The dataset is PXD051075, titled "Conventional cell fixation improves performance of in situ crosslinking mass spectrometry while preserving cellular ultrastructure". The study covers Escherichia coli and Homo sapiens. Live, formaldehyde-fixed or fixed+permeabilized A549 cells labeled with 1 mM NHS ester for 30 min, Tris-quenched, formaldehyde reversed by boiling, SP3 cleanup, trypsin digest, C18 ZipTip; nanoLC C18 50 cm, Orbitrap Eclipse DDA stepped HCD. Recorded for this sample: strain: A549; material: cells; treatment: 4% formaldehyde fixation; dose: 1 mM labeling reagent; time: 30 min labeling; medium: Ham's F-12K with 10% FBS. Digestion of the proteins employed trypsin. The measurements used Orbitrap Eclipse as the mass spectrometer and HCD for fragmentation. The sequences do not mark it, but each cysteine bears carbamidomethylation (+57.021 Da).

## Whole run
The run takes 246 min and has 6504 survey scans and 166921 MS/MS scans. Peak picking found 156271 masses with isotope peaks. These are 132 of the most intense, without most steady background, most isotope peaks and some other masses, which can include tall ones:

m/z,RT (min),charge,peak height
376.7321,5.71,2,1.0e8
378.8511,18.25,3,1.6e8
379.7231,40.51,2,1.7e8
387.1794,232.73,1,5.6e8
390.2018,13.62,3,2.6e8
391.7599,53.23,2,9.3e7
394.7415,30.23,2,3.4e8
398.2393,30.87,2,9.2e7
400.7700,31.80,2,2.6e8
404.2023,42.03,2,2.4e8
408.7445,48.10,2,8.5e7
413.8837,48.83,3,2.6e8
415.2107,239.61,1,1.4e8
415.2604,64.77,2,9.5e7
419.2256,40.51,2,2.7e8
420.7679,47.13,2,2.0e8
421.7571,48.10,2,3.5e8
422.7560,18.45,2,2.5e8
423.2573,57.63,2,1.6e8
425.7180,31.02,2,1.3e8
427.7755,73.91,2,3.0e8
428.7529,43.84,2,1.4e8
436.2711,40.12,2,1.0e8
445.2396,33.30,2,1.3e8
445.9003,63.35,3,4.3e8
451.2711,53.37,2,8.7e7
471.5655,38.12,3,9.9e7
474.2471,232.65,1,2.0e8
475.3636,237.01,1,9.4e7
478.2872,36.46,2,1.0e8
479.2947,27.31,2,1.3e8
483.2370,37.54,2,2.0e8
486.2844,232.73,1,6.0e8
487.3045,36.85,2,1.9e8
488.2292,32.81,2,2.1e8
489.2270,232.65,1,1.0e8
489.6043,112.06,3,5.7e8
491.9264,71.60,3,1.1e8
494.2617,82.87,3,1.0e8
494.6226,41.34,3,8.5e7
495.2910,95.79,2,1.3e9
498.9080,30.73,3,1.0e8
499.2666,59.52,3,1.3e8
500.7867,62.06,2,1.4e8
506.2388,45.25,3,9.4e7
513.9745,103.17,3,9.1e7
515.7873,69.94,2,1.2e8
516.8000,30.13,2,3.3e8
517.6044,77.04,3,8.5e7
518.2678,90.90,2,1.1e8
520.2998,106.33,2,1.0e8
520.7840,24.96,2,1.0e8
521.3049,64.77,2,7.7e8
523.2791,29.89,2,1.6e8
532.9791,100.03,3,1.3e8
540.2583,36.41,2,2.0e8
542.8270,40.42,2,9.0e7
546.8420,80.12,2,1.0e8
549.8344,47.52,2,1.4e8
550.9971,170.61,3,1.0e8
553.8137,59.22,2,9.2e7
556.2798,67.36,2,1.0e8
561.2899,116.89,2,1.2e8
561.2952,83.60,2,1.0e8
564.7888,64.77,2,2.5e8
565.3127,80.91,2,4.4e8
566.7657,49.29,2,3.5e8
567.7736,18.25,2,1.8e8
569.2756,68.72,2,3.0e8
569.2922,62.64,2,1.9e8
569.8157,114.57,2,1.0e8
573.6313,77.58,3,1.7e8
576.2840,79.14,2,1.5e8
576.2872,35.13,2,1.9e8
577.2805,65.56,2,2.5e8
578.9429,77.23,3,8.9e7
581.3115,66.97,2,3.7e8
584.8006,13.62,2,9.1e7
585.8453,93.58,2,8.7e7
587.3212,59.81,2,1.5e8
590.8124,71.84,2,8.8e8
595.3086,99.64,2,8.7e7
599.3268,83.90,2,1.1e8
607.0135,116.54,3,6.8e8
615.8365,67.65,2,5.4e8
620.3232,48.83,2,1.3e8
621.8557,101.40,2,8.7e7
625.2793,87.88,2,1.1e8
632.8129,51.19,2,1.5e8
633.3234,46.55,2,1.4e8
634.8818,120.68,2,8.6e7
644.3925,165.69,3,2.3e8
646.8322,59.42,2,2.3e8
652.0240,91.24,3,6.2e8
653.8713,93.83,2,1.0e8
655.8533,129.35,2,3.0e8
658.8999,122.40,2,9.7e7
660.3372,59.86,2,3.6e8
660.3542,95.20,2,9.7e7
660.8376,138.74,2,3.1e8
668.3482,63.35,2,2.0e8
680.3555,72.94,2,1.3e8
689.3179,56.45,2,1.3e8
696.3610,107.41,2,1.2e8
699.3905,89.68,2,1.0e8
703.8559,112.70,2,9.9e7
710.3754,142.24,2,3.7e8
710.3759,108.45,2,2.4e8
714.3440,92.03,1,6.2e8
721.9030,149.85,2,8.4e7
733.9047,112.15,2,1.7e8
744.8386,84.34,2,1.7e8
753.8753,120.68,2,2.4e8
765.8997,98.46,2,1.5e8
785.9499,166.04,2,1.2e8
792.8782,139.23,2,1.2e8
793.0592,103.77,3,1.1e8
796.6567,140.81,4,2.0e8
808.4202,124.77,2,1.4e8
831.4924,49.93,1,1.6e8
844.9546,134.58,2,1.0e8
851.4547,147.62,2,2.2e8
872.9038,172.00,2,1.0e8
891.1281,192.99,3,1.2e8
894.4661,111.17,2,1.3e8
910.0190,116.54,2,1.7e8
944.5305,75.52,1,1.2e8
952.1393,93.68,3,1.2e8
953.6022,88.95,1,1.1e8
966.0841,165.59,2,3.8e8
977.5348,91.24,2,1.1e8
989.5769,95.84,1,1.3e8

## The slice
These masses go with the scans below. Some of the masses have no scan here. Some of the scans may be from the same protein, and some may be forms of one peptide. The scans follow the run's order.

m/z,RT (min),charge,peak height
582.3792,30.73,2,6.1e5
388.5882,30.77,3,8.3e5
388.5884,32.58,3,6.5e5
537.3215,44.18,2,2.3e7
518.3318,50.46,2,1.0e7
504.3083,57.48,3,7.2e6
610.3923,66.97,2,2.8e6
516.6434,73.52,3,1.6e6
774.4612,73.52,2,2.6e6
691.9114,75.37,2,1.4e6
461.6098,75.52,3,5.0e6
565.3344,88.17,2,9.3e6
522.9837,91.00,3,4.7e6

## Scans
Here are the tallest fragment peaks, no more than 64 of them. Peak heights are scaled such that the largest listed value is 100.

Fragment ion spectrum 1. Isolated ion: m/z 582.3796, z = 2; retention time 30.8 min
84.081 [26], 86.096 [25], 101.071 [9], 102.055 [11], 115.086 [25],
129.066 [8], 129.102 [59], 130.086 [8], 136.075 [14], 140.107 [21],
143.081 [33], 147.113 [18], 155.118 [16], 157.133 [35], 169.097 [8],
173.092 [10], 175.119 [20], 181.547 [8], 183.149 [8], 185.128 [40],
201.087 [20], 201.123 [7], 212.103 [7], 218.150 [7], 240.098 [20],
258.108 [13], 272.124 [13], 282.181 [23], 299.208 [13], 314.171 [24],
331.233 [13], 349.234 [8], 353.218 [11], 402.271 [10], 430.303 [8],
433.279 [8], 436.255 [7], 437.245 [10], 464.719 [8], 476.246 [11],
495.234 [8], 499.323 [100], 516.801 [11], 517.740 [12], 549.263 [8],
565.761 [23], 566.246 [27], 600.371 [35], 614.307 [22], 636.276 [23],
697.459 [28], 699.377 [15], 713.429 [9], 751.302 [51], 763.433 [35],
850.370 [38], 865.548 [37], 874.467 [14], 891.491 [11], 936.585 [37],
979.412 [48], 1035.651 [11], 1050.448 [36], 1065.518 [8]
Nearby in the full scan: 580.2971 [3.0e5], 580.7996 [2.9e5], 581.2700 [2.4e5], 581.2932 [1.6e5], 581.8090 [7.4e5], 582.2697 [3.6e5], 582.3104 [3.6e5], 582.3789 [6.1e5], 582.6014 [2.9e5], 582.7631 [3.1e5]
Likeliest peptide: KVAPAPAVVK(prop)K - 90%
From: Large ribosomal subunit protein eL8 (RPL7A, P62424)
Annotated peaks: 84.081 = immonium K-NH3 | 129.102 = y1-H2O | 130.086 = y1-NH3 | 147.113 = y1 | 282.181 = b3-NH3 | 299.208 = b3 | 331.233 = y2 | 349.234 = y6^2+ | 430.303 = y3 | 433.279 = y8^2+ | 697.459 = y6 | 865.548 = y8 | 936.585 = y9 | 1035.651 = y10

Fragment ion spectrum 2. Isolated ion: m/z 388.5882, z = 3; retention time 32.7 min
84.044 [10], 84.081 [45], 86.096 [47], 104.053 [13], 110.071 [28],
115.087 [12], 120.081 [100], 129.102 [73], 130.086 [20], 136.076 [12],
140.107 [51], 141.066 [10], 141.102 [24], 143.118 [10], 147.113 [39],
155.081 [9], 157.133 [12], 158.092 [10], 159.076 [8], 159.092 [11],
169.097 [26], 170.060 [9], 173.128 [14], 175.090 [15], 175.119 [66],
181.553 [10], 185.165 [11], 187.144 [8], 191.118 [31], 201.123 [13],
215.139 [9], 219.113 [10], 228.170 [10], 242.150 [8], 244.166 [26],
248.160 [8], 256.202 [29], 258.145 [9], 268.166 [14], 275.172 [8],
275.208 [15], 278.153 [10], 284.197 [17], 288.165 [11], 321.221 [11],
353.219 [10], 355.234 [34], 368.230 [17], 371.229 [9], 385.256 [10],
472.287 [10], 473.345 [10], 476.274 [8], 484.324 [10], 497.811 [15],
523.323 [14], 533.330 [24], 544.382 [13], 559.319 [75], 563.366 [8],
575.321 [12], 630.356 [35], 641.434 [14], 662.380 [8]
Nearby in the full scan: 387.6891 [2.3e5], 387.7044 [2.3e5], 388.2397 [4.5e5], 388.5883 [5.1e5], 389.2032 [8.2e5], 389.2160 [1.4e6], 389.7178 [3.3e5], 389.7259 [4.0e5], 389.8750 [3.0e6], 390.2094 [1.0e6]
Likeliest peptide: K(prop)VAPAPAVVKK - 90%
From: Large ribosomal subunit protein eL8 (RPL7A, P62424)
Annotated peaks: 84.081 = immonium K-NH3 | 129.102 = y1-H2O | 130.086 = y1-NH3 | 147.113 = y1 | 157.133 = a1 | 256.202 = a2 | 275.208 = y2 | 284.197 = b2 | 321.221 = y6^2+ | 355.234 = b3 | 473.345 = y4 | 523.323 = b5 | 544.382 = y5 | 641.434 = y6

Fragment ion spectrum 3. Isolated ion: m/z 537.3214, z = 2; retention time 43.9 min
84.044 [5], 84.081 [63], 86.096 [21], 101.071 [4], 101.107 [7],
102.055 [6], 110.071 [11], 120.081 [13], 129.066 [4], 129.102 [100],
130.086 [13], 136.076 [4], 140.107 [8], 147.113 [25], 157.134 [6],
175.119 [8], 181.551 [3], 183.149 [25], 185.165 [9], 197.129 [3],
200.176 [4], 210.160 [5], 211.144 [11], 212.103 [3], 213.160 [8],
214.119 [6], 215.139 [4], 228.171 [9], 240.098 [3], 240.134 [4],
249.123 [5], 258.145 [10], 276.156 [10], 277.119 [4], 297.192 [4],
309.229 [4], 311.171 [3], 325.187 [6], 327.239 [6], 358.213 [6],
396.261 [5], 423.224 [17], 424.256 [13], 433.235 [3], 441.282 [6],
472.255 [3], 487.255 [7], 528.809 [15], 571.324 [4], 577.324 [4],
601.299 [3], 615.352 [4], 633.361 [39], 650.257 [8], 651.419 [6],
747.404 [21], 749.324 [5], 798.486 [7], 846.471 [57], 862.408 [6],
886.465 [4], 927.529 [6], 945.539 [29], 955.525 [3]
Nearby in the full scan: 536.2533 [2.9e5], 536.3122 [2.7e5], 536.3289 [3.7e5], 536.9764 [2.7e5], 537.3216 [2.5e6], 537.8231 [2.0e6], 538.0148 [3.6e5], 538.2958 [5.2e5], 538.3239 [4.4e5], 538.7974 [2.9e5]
Likeliest peptide: KVVNPLFEK - 99%
From: Large ribosomal subunit protein eL8 (RPL7A, P62424)
Annotated peaks: 84.044 = immonium E-H2O | 84.081 = immonium K-NH3 | 86.096 = immonium L/I | 101.107 = a1 | 102.055 = immonium E | 120.081 = immonium F | 129.102 = y1-H2O | 130.086 = y1-NH3 | 147.113 = y1 | 200.176 = a2 | 210.160 = b2-H2O | 211.144 = b2-NH3 | 212.103 = internal NP | 214.119 = internal VN | 228.171 = b2 | 249.123 = internal FE-CO | 258.145 = y2-H2O | 276.156 = y2 | 277.119 = internal FE | 309.229 = b3-H2O | 311.171 = internal VNP | 325.187 = internal NPL | 327.239 = b3 | 358.213 = internal PLF | 423.224 = y3 | 424.256 = b4-NH3 | 441.282 = b4 | 472.255 = internal NPLF | 487.255 = internal PLFE | 528.809 = precursor-NH3^2+ | 615.352 = y5-H2O | 633.361 = y5 | 651.419 = b6 | 747.404 = y6 | 798.486 = b7 | 846.471 = y7 | 927.529 = b8 | 945.539 = y8

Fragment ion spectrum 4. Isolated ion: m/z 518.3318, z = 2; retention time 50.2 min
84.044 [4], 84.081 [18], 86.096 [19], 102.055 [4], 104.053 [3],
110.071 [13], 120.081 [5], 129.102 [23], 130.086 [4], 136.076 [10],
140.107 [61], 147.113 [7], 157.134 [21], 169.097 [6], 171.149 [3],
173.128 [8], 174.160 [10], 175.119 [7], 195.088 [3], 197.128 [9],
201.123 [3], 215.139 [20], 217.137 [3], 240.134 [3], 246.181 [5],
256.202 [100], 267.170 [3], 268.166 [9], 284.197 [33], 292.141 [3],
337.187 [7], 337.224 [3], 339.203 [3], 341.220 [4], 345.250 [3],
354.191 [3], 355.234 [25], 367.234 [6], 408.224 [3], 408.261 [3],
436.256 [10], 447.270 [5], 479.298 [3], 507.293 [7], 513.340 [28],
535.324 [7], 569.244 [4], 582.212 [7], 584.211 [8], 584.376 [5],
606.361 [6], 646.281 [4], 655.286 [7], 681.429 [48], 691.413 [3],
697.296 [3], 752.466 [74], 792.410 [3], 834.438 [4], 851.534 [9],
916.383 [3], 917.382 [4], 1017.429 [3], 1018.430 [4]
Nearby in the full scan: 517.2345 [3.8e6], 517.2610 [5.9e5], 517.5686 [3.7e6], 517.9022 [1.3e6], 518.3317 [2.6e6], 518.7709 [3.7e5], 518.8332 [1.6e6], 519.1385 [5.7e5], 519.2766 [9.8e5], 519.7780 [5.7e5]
Compared with scan 2, this peptide measures about 128.09 Da lighter. Shared peaks include that scan's b2, b3 and y1. Shifted by that mass: scan 2's y4 to 345.250 (y3 here), y6 to 513.340 (y5 here).
Likeliest peptide: K(prop)VAPAPAVVK - 90%
From: Large ribosomal subunit protein eL8 (RPL7A, P62424)
Annotated peaks: 84.081 = immonium K-NH3 | 129.102 = y1-H2O | 130.086 = y1-NH3 | 147.113 = y1 | 157.134 = a1 | 169.097 = internal AP | 240.134 = internal APA | 246.181 = y2 | 256.202 = a2 | 267.170 = b2-NH3 | 268.166 = internal VAP | 284.197 = b2 | 337.187 = internal APAP | 337.224 = b3-H2O | 339.203 = internal VAPA | 341.220 = y7^2+ | 345.250 = y3 | 355.234 = b3 | 367.234 = internal PAVV | 436.256 = internal PAPAV | 513.340 = y5 | 535.324 = internal PAPAVV | 584.376 = y6 | 681.429 = y7 | 691.413 = b7 | 752.466 = y8 | 851.534 = y9

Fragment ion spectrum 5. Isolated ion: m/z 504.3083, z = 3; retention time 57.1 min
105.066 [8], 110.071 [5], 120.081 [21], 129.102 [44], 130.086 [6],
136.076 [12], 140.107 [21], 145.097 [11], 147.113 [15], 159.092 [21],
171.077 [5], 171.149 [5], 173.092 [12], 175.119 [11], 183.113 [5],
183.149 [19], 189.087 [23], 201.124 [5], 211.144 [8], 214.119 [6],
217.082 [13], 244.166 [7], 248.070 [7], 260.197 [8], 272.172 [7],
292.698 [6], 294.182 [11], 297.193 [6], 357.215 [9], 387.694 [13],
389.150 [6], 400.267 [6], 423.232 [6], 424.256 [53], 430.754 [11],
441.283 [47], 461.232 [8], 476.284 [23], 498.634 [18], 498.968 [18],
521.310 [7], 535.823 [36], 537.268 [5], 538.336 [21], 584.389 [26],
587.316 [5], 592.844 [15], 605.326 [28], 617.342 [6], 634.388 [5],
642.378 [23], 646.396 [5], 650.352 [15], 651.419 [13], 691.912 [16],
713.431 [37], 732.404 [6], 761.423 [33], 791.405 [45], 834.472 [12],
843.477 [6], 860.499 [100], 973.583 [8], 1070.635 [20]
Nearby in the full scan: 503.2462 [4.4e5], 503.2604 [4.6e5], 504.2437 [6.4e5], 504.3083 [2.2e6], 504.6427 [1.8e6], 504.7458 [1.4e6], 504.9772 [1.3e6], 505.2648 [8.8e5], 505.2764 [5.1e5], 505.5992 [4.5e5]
Compared with scan 3, this peptide measures about 437.27 Da heavier. Shared peaks include scan 3's b4, b6 and y1. Moved by the same mass: scan 3's y2 to 713.431 (y5 here), y3 to 860.499 (y6 here), y5 to 1070.635 (y8 here).
Likeliest peptide: KVVNPLFEK(prop)RPK - 90%
From: Large ribosomal subunit protein eL8 (RPL7A, P62424)
Annotated peaks: 120.081 = immonium F | 129.102 = y1-H2O | 130.086 = y1-NH3 | 147.113 = y1 | 211.144 = b2-NH3 | 214.119 = internal VN | 244.166 = y2 | 292.698 = y4^2+ | 357.215 = y5^2+ | 400.267 = y3 | 424.256 = b4-NH3 | 430.754 = y6^2+ | 441.283 = b4 | 498.634 = precursor-NH3^3+ | 498.968 = precursor-NH3^3+ isotope | 521.310 = b5-NH3 | 535.823 = y8^2+ | 538.336 = b5 | 584.389 = y4 | 592.844 = y9^2+ | 617.342 = internal FEK(prop)R | 642.378 = y10^2+ | 651.419 = b6 | 691.912 = y11^2+ | 713.431 = y5 | 843.477 = y6-NH3 | 860.499 = y6 | 973.583 = y7 | 1070.635 = y8

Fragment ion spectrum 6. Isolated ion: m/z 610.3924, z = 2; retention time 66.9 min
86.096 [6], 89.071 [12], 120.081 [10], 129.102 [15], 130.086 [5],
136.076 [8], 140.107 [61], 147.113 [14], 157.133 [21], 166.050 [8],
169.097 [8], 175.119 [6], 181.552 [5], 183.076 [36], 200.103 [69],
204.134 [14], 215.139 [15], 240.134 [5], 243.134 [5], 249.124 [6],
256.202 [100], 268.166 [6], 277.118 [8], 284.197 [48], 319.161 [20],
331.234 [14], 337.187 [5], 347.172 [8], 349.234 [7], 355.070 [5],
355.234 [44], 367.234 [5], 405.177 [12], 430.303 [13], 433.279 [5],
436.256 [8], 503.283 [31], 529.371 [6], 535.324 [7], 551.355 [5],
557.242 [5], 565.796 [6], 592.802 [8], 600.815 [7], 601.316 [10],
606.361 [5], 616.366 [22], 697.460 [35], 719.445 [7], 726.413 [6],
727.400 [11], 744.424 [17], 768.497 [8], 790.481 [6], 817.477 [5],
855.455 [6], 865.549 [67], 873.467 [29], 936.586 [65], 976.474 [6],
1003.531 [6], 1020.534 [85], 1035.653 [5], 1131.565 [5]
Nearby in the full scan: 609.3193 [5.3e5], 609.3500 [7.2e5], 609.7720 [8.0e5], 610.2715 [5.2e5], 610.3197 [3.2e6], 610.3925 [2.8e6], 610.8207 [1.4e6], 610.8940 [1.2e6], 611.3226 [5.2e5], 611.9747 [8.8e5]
Against scan 1, this peptide measures about 56.03 Da heavier. The peaks in common include that scan's y2, y3, y6, y6^2+, y8, y8^2+, y9 and y10. Shifted by that mass: that scan's b3 to 355.234.
Likeliest peptide: K(prop)VAPAPAVVK(prop)K - 90%
From: Large ribosomal subunit protein eL8 (RPL7A, P62424)
Annotated peaks: 129.102 = y1-H2O | 130.086 = y1-NH3 | 147.113 = y1 | 157.133 = a1 | 169.097 = internal AP | 240.134 = internal APA | 256.202 = a2 | 268.166 = internal VAP | 284.197 = b2 | 331.234 = y2 | 337.187 = internal APAP | 349.234 = y6^2+ | 355.234 = b3 | 367.234 = internal PAVV | 430.303 = y3 | 433.279 = y8^2+ | 436.256 = internal PAPAV | 529.371 = y4 | 535.324 = internal PAPAVV | 551.355 = internal PAVVK(prop) | 697.460 = y6 | 768.497 = y7 | 790.481 = b8 | 865.549 = y8 | 936.586 = y9 | 1035.653 = y10

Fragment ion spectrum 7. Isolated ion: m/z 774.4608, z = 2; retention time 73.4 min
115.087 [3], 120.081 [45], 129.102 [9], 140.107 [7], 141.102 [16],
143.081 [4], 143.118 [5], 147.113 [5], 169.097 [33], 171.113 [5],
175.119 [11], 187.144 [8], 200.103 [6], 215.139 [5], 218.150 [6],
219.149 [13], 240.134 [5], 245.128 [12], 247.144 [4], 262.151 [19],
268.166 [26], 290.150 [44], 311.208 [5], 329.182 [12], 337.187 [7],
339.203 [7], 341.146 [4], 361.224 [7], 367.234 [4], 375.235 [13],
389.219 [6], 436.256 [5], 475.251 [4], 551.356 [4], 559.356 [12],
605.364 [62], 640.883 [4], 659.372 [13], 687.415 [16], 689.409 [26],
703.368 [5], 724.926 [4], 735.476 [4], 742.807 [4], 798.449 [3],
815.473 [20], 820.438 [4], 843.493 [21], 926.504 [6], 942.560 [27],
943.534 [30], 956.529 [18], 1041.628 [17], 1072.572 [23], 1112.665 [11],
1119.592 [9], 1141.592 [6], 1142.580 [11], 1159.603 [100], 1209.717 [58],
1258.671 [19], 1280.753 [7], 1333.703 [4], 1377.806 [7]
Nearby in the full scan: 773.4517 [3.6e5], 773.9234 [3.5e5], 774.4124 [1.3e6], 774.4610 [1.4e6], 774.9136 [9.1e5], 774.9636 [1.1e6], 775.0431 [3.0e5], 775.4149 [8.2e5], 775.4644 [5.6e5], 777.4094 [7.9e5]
Likeliest peptide: VAPAPAVVK(prop)K(prop)QEAK - 90%
From: Large ribosomal subunit protein eL8 (RPL7A, P62424)
Annotated peaks: 129.102 = y1-H2O | 143.118 = a2 | 147.113 = y1 | 171.113 = b2 | 218.150 = y2 | 240.134 = internal APA | 268.166 = b3 | 311.208 = a4 | 329.182 = y3-H2O | 337.187 = internal APAP | 339.203 = b4 | 367.234 = internal PAVV | 436.256 = b5 | 475.251 = y4 | 551.356 = internal PAVVK(prop) | 605.364 = y10^2+ | 640.883 = y11^2+ | 659.372 = y5 | 687.415 = b8-H2O | 689.409 = y12^2+ | 724.926 = y13^2+ | 735.476 = internal PAVVK(prop)K(prop) | 843.493 = y6 | 942.560 = y7 | 1041.628 = y8 | 1112.665 = y9 | 1209.717 = y10 | 1280.753 = y11 | 1377.806 = y12

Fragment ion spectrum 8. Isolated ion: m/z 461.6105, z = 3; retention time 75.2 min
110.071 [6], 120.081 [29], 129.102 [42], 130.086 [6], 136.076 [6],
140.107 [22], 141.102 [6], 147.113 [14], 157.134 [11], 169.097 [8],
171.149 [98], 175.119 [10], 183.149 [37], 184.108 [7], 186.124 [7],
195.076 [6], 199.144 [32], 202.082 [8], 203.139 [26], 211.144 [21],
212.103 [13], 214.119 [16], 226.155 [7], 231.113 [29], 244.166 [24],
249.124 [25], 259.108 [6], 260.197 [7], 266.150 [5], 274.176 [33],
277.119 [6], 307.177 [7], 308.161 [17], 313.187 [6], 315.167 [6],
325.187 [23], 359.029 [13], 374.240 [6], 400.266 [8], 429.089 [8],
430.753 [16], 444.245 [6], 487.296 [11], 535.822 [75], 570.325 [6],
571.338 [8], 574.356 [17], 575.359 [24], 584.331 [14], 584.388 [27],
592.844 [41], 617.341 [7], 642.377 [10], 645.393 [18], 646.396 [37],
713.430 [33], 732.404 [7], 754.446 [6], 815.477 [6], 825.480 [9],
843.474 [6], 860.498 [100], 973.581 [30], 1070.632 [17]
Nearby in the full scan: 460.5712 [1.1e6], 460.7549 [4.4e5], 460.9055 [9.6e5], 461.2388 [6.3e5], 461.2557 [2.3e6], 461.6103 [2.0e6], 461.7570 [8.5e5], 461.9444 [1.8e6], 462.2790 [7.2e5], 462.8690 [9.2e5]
Against scan 5, the neutral mass is about 128.09 Da lighter. Recurring here: scan 5's y5, y6, y6^2+, y7, y8, y8^2+, y9^2+ and y10^2+. Moved by the same mass: that scan's b4 to 313.187 (b3 here).
Likeliest peptide: VVNPLFEK(prop)RPK - 90%
From: Large ribosomal subunit protein eL8 (RPL7A, P62424)
Annotated peaks: 120.081 = immonium F | 129.102 = y1-H2O | 130.086 = y1-NH3 | 147.113 = y1 | 171.149 = a2 | 183.149 = internal PL-CO | 184.108 = internal NP-CO | 186.124 = internal VN-CO | 199.144 = b2 | 211.144 = internal PL | 212.103 = internal NP | 214.119 = internal VN | 226.155 = y2-H2O | 244.166 = y2 | 249.124 = internal FE-CO | 259.108 = internal FE-H2O | 277.119 = internal FE | 313.187 = b3 | 325.187 = internal NPL | 400.266 = y3 | 430.753 = y6^2+ | 487.296 = y7^2+ | 535.822 = y8^2+ | 584.331 = y9-NH3^2+ | 584.388 = y4 | 592.844 = y9^2+ | 617.341 = internal FEK(prop)R | 642.377 = y10^2+ | 713.430 = y5 | 843.474 = y6-NH3 | 860.498 = y6 | 973.581 = y7 | 1070.632 = y8

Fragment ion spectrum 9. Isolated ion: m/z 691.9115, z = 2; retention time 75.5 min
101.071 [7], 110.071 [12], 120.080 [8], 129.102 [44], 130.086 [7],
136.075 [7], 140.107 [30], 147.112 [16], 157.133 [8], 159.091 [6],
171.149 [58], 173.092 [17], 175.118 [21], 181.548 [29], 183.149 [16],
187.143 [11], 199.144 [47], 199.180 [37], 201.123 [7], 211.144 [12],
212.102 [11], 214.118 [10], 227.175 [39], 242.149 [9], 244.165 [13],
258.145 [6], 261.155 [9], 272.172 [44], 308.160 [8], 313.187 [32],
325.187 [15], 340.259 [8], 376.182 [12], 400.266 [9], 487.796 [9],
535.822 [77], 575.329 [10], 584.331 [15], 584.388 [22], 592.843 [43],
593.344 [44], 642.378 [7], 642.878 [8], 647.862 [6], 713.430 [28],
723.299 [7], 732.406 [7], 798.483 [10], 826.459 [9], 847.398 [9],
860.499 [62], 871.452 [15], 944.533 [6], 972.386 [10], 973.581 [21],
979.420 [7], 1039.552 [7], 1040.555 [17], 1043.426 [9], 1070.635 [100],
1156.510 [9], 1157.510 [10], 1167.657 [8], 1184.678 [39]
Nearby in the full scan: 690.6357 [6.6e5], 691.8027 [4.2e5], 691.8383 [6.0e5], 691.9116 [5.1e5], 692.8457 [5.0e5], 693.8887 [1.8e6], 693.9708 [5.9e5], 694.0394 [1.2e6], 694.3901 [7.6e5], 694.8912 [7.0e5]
The same neutral mass as scan 8, in a different charge state and at about the same time. The peaks in common include scan 8's y4, y5, y6, y7, y8, y8^2+, y9^2+ and y10^2+.
Likeliest peptide: VVNPLFEK(prop)RPK - 90%
From: Large ribosomal subunit protein eL8 (RPL7A, P62424)
Annotated peaks: 120.080 = immonium F | 129.102 = y1-H2O | 130.086 = y1-NH3 | 147.112 = y1 | 171.149 = a2 | 183.149 = internal PL-CO | 199.144 = b2 | 211.144 = internal PL | 212.102 = internal NP | 214.118 = internal VN | 244.165 = y2 | 313.187 = b3 | 325.187 = internal NPL | 400.266 = y3 | 535.822 = y8^2+ | 584.331 = y9-NH3^2+ | 584.388 = y4 | 592.843 = y9^2+ | 593.344 = y9^2+ isotope | 642.378 = y10^2+ | 642.878 = y10^2+ isotope | 713.430 = y5 | 860.499 = y6 | 973.581 = y7 | 1070.635 = y8 | 1167.657 = y9-NH3 | 1184.678 = y9

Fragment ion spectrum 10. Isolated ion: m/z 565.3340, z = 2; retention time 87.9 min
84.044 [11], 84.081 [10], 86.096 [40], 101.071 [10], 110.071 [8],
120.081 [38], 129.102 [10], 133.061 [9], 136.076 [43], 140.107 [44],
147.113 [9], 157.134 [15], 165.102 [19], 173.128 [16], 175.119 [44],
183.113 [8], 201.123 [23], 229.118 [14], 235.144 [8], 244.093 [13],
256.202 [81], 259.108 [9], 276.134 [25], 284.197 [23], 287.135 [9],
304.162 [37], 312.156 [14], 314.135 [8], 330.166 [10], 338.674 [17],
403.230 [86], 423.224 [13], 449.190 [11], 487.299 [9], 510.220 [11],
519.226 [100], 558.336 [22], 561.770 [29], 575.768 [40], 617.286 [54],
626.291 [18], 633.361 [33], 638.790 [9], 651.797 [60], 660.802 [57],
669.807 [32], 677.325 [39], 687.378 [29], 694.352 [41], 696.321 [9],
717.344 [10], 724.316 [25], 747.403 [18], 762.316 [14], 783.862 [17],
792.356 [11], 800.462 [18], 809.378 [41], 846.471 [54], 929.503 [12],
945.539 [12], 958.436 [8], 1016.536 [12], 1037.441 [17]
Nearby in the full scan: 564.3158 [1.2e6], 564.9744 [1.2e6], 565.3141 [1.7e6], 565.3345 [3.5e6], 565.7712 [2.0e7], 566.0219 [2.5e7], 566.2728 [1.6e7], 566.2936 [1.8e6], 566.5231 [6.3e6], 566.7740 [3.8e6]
Compared with scan 3, the neutral mass is about 56.03 Da heavier. Shared peaks include scan 3's y1, y3, y5, y6, y7 and y8. Shifted by that mass: that scan's b2 to 284.197.
Likeliest peptide: K(prop)VVNPLFEK - 75%
From: Large ribosomal subunit protein eL8 (RPL7A, P62424), if the peptide is right
Annotated peaks: 84.044 = immonium E-H2O | 84.081 = immonium K-NH3 | 86.096 = immonium L/I | 120.081 = immonium F | 129.102 = y1-H2O | 147.113 = y1 | 157.134 = a1 | 256.202 = a2 | 284.197 = b2 | 423.224 = y3 | 633.361 = y5 | 747.403 = y6 | 846.471 = y7 | 945.539 = y8

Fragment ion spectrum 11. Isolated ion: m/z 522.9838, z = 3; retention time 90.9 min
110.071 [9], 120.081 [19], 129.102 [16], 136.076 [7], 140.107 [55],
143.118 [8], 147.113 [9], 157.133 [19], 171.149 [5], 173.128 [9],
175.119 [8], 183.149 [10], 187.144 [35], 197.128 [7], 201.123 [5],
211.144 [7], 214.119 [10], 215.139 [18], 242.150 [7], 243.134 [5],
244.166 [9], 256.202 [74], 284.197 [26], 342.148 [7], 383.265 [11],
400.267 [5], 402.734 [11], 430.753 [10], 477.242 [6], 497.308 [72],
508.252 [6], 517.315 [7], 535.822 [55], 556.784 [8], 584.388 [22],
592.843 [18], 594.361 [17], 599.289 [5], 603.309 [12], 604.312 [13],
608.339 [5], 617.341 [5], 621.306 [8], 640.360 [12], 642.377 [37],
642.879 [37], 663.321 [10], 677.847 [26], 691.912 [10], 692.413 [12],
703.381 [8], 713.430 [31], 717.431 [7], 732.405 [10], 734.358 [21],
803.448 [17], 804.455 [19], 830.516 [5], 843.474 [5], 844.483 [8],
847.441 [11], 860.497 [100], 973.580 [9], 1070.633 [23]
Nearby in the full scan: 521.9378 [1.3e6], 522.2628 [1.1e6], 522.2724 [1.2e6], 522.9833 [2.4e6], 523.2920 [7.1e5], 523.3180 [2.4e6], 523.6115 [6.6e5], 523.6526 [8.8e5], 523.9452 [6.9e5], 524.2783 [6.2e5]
Compared with scan 5, the neutral mass is about 56.03 Da heavier. The peaks in common include scan 5's y6, y6^2+, y7, y8, y8^2+, y9^2+, y10^2+ and y11^2+. Moved by the same mass: scan 5's b4 to 497.308, b5 to 594.361.
Likeliest peptide: K(prop)VVNPLFEK(prop)RPK - 80%; (prop)-KVVNPLFEK(prop)RPK - 10%
From: Large ribosomal subunit protein eL8 (RPL7A, P62424)
Annotated peaks (first sequence): 120.081 = immonium F | 129.102 = y1-H2O | 147.113 = y1 | 157.133 = a1 | 183.149 = internal PL-CO | 211.144 = internal PL | 214.119 = internal VN | 244.166 = y2 | 256.202 = a2 | 284.197 = b2 | 383.265 = b3 | 400.267 = y3 | 430.753 = y6^2+ | 497.308 = b4 | 535.822 = y8^2+ | 584.388 = y4 | 592.843 = y9^2+ | 594.361 = b5 | 617.341 = internal FEK(prop)R | 642.377 = y10^2+ | 642.879 = y10^2+ isotope | 691.912 = y11^2+ | 692.413 = y11^2+ isotope | 713.430 = y5 | 843.474 = y6-NH3 | 860.497 = y6 | 973.580 = y7 | 1070.633 = y8

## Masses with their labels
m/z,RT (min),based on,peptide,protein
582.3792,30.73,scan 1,KVAPAPAVVK(prop)K,RPL7A
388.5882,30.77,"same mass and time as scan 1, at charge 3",KVAPAPAVVK(prop)K,RPL7A
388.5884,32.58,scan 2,K(prop)VAPAPAVVKK,RPL7A
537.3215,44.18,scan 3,KVVNPLFEK,RPL7A
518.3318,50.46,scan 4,K(prop)VAPAPAVVK,RPL7A
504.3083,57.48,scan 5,KVVNPLFEK(prop)RPK,RPL7A
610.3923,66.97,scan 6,K(prop)VAPAPAVVK(prop)K,RPL7A
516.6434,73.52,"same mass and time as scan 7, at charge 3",VAPAPAVVK(prop)K(prop)QEAK,RPL7A
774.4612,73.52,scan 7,VAPAPAVVK(prop)K(prop)QEAK,RPL7A
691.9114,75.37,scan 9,VVNPLFEK(prop)RPK,RPL7A
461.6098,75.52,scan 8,VVNPLFEK(prop)RPK,RPL7A
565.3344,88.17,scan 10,K(prop)VVNPLFEK (uncertain),"RPL7A, if the peptide is right"
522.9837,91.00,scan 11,K(prop)VVNPLFEK(prop)RPK (site uncertain),RPL7A

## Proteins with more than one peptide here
- Scans 1, 2, 3, 4, 5, 6, 7, 8, 9 and 11: 6 peptides of Large ribosomal subunit protein eL8 (RPL7A, P62424). These scans cover residues 11-37 of its 266 residues. Scan 10 may belong here too.